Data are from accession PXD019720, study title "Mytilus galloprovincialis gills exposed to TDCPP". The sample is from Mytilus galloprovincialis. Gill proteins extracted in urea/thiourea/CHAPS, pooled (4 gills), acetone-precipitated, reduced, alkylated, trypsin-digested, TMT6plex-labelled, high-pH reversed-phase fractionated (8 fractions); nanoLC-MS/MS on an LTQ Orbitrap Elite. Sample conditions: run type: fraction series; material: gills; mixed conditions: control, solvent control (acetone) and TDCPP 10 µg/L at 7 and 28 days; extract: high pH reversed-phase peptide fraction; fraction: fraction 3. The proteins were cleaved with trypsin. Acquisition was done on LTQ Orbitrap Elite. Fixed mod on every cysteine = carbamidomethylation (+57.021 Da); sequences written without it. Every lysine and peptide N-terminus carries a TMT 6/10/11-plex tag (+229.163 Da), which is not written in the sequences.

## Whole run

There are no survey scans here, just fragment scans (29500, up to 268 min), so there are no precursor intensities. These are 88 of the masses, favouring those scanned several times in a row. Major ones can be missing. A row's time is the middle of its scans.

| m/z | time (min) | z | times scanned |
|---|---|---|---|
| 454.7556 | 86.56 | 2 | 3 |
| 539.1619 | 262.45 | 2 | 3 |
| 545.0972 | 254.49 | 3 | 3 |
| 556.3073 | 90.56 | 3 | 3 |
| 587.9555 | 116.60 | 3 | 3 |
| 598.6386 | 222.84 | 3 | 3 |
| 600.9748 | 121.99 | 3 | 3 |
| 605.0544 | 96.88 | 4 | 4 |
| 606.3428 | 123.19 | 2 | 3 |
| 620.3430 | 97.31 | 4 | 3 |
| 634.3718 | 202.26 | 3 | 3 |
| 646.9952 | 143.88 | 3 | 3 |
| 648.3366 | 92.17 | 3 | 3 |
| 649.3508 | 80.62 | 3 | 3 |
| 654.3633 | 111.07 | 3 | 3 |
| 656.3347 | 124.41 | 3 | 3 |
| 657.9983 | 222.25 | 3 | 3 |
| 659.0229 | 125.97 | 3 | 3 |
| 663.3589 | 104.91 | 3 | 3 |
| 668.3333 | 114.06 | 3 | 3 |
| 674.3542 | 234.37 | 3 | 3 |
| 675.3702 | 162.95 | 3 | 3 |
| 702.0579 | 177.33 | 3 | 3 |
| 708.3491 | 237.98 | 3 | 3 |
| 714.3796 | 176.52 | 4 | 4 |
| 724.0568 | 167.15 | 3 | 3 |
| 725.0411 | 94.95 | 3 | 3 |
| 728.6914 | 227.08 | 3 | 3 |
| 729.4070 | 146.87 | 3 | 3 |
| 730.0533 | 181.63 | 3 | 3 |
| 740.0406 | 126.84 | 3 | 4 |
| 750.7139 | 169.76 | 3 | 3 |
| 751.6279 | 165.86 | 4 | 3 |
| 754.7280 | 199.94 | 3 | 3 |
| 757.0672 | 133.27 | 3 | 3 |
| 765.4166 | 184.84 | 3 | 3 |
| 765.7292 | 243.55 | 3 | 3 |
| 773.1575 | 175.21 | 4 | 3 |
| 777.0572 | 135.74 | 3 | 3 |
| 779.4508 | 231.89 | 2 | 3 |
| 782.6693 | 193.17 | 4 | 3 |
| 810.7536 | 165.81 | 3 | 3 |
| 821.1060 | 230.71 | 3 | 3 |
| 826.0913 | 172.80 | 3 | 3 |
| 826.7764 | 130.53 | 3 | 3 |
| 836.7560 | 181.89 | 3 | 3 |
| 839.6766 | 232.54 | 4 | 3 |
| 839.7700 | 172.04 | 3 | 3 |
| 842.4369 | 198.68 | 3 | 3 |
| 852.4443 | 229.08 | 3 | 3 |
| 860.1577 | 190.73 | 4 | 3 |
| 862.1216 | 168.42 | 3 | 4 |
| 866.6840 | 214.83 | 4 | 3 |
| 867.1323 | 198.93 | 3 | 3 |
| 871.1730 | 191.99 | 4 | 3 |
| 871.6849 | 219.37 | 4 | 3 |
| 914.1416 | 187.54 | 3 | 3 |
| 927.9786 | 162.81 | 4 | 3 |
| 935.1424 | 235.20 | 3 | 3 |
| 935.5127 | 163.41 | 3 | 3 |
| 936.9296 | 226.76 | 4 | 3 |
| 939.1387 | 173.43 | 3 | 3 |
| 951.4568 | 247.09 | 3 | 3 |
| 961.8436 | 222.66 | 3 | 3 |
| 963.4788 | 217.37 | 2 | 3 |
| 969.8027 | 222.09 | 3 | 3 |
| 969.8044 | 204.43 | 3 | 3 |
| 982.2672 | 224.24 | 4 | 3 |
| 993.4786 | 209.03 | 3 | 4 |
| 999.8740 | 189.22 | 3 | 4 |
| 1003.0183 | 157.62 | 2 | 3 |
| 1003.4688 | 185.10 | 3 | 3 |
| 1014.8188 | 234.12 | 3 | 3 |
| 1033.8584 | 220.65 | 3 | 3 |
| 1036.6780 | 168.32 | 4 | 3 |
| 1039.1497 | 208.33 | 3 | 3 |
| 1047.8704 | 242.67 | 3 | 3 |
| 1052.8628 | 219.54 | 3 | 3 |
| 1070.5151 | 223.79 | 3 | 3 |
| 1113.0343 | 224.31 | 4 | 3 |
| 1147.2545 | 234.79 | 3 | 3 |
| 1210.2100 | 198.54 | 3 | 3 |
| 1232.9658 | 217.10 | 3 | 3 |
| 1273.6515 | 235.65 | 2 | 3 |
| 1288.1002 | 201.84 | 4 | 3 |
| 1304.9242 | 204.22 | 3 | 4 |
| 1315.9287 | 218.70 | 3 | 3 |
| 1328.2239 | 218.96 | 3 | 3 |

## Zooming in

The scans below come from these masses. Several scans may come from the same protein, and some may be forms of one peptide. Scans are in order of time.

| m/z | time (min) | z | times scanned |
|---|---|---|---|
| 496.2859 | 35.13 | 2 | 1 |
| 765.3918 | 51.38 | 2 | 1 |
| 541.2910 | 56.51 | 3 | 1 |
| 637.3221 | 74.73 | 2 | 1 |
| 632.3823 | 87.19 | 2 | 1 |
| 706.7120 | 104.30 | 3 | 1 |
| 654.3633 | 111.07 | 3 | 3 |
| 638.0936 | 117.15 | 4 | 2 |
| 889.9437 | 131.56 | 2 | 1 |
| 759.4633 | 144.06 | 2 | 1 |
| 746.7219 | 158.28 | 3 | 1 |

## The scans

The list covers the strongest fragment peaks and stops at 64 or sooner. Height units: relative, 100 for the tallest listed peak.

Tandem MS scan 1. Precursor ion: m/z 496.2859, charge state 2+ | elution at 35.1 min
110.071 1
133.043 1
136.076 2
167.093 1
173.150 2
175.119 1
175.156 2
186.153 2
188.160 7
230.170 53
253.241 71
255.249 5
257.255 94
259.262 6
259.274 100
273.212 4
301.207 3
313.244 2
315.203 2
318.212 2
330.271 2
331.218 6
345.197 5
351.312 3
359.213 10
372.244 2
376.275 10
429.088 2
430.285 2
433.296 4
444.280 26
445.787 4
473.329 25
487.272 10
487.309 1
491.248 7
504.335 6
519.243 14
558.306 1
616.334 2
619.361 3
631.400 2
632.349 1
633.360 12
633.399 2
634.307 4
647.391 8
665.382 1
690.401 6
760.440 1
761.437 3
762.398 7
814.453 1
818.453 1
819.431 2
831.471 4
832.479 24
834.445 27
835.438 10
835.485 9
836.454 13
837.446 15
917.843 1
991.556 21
Assignment: no peptide assigned

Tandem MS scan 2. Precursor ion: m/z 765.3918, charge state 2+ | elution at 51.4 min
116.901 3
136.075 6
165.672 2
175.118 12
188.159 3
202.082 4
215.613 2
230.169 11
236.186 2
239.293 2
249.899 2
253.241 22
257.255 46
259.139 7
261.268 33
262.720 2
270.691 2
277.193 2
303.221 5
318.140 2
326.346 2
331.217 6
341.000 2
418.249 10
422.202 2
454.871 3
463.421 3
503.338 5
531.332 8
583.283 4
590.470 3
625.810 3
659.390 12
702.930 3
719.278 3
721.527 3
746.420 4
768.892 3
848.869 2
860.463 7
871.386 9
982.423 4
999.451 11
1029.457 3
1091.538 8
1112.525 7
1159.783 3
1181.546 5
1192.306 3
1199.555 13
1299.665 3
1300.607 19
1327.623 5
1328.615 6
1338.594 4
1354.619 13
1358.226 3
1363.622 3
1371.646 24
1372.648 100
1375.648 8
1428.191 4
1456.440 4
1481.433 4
Assignment: TSIQSNSGSYTR
Reliability: almost certain, 99%
From: Fibrinogen-related protein 3 (FREP3, E6ZCD5)
Peak identities: 175.118 = y1 +R, 583.283 = y5, 871.386 = y8 +SNS, 999.451 = y9 +Q, 1112.525 = y10 +I, 1199.555 = y11 +S, 331.217 = b1 +T, 418.249 = b2 +S, 531.332 = b3 +I, 659.390 = b4 +Q, 746.420 = b5 +S, 860.463 = b6 +N, 1091.538 = b9 +SGS, 259.139 = y2-17, 422.202 = y3-17, 982.423 = y9-17, 1181.546 = y11-18, 303.221 = a1, 503.338 = a3, 136.075 = immonium Y, 230.169 = tag ion

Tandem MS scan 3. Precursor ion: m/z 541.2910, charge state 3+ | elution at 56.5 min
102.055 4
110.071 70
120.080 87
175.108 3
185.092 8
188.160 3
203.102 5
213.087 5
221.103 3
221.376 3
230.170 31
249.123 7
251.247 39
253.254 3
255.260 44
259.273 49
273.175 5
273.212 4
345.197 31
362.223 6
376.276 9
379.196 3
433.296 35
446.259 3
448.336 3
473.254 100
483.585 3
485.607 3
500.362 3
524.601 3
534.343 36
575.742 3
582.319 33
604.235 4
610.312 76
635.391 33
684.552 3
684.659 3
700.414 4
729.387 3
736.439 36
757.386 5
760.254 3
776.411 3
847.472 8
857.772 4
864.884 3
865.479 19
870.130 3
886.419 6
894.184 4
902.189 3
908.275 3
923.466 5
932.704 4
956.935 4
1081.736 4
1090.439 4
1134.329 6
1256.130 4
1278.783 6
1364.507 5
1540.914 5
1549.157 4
Assignment: DQHFETTTGK
Reliability: almost certain, 99%
From: Uncharacterized protein (MGAL_10B045587, A0A8B6D2K8)
Peak identities: 376.276 = y1 +K, 433.296 = y2 +G, 534.343 = y3 +T, 635.391 = y4 +T, 736.439 = y5 +T, 865.479 = y6 +E, 345.197 = b1 +D, 473.254 = b2 +Q, 610.312 = b3 +H, 757.386 = b4 +F, 379.196 = b4(2+), 886.419 = b5 +E, 847.472 = y6-18, 582.319 = a3, 729.387 = a4, 175.108 = internal TT-28, 185.092 = internal TT-18, 203.102 = internal TT, 102.055 = immonium E, 110.071 = immonium H, 120.080 = immonium F, 230.170 = tag ion

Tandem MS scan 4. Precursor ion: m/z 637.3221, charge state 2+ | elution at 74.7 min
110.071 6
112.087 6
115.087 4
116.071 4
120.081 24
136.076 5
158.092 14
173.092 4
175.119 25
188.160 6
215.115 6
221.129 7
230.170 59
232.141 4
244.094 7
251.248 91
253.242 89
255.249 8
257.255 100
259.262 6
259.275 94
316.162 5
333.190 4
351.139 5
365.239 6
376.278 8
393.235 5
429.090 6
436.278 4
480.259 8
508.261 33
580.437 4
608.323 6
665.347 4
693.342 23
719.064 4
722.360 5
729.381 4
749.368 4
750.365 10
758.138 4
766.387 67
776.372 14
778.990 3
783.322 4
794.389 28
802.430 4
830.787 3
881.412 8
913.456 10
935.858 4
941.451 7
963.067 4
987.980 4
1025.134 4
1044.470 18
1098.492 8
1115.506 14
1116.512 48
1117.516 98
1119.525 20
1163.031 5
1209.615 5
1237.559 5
Assignment: YDQGTFTGR
Reliability: almost certain, 99%
From: Uncharacterized protein (MGAL_10B058650, A0A8B6FVL8)
Peak identities: 175.119 = y1 +R, 232.141 = y2 +G, 333.190 = y3 +T, 480.259 = y4 +F, 766.387 = y7 +QGT, 881.412 = y8 +D, 393.235 = b1 +Y, 508.261 = b2 +D, 693.342 = b4 +QG, 794.389 = b5 +T, 941.451 = b6 +F, 158.092 = y1-17, 215.115 = y2-17, 316.162 = y3-17, 776.372 = b5-18, 365.239 = a1, 608.323 = a3, 665.347 = a4, 112.087 = immonium R-17, 120.081 = immonium F, 136.076 = immonium Y, 230.170 = tag ion

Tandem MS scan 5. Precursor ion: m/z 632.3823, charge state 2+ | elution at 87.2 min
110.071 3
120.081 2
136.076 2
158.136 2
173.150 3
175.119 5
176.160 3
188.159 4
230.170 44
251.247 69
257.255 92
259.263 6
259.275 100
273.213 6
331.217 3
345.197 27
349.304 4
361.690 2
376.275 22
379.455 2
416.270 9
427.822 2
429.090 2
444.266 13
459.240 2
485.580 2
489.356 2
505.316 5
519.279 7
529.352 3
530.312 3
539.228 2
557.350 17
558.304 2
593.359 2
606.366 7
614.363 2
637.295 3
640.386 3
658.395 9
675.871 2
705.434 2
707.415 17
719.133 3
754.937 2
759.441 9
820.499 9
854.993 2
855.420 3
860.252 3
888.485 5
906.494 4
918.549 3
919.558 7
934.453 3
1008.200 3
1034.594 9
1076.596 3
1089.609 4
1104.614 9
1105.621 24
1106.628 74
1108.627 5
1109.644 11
Assignment: DVLTTEK
Reliability: almost certain, 99%
From: PNPLA domain-containing protein (MGAL_10B089083, A0A8B6FL44)
Peak identities: 376.275 = y1 +K, 505.316 = y2 +E, 606.366 = y3 +T, 707.415 = y4 +T, 820.499 = y5 +L, 919.558 = y6 +V, 345.197 = b1 +D, 444.266 = b2 +V, 557.350 = b3 +L, 658.395 = b4 +T, 759.441 = b5 +T, 888.485 = b6 +E, 640.386 = b4-18, 416.270 = a2, 529.352 = a3, 230.170 = tag ion

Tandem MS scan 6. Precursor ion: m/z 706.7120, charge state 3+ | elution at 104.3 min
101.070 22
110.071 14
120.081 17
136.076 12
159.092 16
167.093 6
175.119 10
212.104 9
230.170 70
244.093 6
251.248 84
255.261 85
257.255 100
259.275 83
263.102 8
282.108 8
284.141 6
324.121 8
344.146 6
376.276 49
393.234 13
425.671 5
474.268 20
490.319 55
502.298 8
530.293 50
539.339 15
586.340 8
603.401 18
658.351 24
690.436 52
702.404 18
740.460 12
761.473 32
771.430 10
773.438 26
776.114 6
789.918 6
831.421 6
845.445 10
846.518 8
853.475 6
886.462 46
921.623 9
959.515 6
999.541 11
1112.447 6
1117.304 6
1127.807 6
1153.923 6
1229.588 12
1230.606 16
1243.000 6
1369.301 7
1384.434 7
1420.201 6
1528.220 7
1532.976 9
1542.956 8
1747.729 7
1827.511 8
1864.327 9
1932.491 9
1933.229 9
Assignment: YHQLDIDDQASINK
Reliability: almost certain, 99%
From: a variant or close relative of carbonyl reductase (NADPH) (MGAL_10B091038, A0A8B6FN73)
Peak identities: 376.276 = y1 +K, 490.319 = y2 +N, 603.401 = y3 +I, 690.436 = y4 +S, 761.473 = y5 +A, 393.234 = b1 +Y, 530.293 = b2 +H, 658.351 = b3 +Q, 771.430 = b4 +L, 886.462 = b5 +D, 999.541 = b6 +I, 502.298 = a2, 344.146 = internal DID, 101.070 = immonium Q, 110.071 = immonium H, 136.076 = immonium Y, 230.170 = tag ion

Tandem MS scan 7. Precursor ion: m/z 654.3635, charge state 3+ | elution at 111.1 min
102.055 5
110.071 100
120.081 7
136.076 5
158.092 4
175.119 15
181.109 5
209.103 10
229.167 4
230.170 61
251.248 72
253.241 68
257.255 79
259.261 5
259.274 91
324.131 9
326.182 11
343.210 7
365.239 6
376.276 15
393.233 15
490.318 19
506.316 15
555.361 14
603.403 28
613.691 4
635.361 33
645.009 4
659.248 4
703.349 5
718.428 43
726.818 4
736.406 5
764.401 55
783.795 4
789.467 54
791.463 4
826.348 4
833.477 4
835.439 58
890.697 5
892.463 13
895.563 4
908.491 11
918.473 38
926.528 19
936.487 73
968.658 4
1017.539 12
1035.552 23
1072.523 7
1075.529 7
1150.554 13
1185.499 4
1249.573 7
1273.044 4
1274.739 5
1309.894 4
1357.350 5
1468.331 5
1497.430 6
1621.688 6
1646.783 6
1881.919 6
Assignment: YIEEATVHADLNK
Reliability: almost certain, 99%
From: Cytoplasmic FMR1-interacting protein (MGAL_10B046681, A0A8B6F6V8)
Peak identities: 376.276 = y1 +K, 490.318 = y2 +N, 603.403 = y3 +L, 718.428 = y4 +D, 789.467 = y5 +A, 926.528 = y6 +H, 393.233 = b1 +Y, 506.316 = b2 +I, 635.361 = b3 +E, 764.401 = b4 +E, 835.439 = b5 +A, 936.487 = b6 +T, 1035.552 = b7 +V, 918.473 = b6-18, 1017.539 = b7-18, 365.239 = a1, 736.406 = a4, 908.491 = a6, 181.109 = internal HA-28, 209.103 = internal HA, 324.131 = internal HAD, 102.055 = immonium E, 110.071 = immonium H, 136.076 = immonium Y, 230.170 = tag ion

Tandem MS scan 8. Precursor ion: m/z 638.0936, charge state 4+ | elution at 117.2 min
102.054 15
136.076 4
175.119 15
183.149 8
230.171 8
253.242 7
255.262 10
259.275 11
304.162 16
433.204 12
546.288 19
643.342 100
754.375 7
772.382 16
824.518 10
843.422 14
Assignment: LRLPDRPGSLENEAEPLEER
Reliability: highly likely, 90%
From: Caspase family p20 domain-containing protein (MGAL_10B021956, A0A8B6H770)
Peak identities: 175.119 = y1 +R, 304.162 = y2 +E, 433.204 = y3 +E, 546.288 = y4 +L, 643.342 = y5 +P, 772.382 = y6 +E, 843.422 = y7 +A, 824.518 = b5, 754.375 = y6-18, 102.054 = immonium E, 230.171 = tag ion

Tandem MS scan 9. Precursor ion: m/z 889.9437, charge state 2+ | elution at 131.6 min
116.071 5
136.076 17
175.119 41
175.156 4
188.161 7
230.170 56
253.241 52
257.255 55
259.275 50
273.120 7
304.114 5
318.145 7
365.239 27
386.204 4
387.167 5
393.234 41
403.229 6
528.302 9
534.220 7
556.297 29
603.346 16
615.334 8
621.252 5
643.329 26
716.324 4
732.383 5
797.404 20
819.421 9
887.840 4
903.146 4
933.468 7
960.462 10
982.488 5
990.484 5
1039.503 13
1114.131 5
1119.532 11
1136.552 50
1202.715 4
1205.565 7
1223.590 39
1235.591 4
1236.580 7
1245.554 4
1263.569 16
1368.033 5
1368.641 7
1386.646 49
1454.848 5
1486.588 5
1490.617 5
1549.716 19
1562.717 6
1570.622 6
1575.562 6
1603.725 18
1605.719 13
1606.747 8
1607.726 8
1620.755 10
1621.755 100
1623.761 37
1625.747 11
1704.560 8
Assignment: YYSPGYSESLLDR
Reliability: almost certain, 99%
From: Sperm-associated antigen 6 (MGAL_10B072896, A0A8B6GL71)
Peak identities: 175.119 = y1 +R, 403.229 = y3 +LD, 603.346 = y5 +SL, 732.383 = y6 +E, 819.421 = y7 +S, 982.488 = y8 +Y, 1039.503 = y9 +G, 1136.552 = y10 +P, 1223.590 = y11 +S, 1386.646 = y12 +Y, 393.234 = b1 +Y, 556.297 = b2 +Y, 643.329 = b3 +S, 797.404 = b5 +PG, 960.462 = b6 +Y, 1263.569 = b9 +SES, 273.120 = y2-17, 386.204 = y3-17, 1119.532 = y10-17, 1368.641 = y12-18, 1245.554 = b9-18, 365.239 = a1, 528.302 = a2, 615.334 = a3, 304.114 = internal SES, 318.145 = internal PGY, 534.220 = internal PGYSE, 621.252 = internal PGYSES, 136.076 = immonium Y, 230.170 = tag ion

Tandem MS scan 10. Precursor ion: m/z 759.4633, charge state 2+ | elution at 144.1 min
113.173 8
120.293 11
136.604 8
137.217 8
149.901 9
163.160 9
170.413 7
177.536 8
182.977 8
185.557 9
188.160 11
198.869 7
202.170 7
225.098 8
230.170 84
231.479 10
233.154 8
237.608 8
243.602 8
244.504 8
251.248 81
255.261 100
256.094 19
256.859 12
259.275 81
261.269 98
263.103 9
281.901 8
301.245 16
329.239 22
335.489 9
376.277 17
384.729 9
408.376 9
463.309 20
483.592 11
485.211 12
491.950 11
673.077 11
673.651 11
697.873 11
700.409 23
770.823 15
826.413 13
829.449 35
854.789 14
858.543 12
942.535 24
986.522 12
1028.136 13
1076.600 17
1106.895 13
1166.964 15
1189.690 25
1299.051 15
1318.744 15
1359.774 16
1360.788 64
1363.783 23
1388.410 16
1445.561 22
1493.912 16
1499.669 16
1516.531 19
Assignment: VLEEELISK
Reliability: almost certain, 99%
From: Cullin 3 (MGAL_10B033230, A0A8B6EPH2)
Peak identities: 376.277 = y1 +K, 463.309 = y2 +S, 1076.600 = y7, 1189.690 = y8 +L, 329.239 = b1 +V, 700.409 = b4 +LEE, 829.449 = b5 +E, 942.535 = b6 +L, 301.245 = a1, 230.170 = tag ion

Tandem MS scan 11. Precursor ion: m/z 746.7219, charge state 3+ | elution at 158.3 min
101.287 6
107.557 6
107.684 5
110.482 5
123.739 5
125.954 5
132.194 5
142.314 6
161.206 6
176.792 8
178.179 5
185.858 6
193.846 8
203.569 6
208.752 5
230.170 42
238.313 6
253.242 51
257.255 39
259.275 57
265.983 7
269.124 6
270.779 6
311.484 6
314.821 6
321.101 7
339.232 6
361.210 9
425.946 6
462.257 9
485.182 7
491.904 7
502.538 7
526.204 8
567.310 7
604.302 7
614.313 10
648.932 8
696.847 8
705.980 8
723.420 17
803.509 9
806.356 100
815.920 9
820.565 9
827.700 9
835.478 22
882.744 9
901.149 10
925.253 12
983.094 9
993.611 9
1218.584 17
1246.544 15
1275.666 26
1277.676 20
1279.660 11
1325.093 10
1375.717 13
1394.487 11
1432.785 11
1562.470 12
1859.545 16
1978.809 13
Assignment: MENSDPVEDLREAFK
Reliability: highly likely, 90%
From: EF-hand domain-containing protein (MGAL_10B016975, A0A8B6EFT4)
Peak identities: 723.420 = y4, 1432.785 = y10, 361.210 = b1 +M, 604.302 = b3 +EN, 806.356 = b5 +SD, 1246.544 = b9, 462.257 = a2, 230.170 = tag ion

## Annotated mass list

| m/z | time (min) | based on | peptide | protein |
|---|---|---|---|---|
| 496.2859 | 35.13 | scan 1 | unlabelled | - |
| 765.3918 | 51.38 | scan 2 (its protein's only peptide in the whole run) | TSIQSNSGSYTR | FREP3 (rests on one peptide) |
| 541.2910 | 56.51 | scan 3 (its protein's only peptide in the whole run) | DQHFETTTGK | Uncharacterized protein (A0A8B6D2K8) (rests on one peptide) |
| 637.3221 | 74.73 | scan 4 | YDQGTFTGR | Uncharacterized protein (A0A8B6FVL8) |
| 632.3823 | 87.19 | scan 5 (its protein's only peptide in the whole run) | DVLTTEK | PNPLA domain-containing protein (A0A8B6FL44) (rests on one peptide) |
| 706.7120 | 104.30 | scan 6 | YHQLDIDDQASINK | a variant or close relative of carbonyl reductase (NADPH) (A0A8B6FN73) |
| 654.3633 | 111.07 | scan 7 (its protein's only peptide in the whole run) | YIEEATVHADLNK | Cytoplasmic FMR1-interacting protein (A0A8B6F6V8) (rests on one peptide) |
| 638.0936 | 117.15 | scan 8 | LRLPDRPGSLENEAEPLEER | Caspase family p20 domain-containing protein (A0A8B6H770) |
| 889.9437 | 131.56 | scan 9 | YYSPGYSESLLDR | Sperm-associated antigen 6 (A0A8B6GL71) |
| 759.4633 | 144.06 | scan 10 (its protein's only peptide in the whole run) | VLEEELISK | Cullin 3 (A0A8B6EPH2) (rests on one peptide) |
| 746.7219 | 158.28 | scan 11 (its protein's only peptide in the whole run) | MENSDPVEDLREAFK | EF-hand domain-containing protein (A0A8B6EFT4) (rests on one peptide) |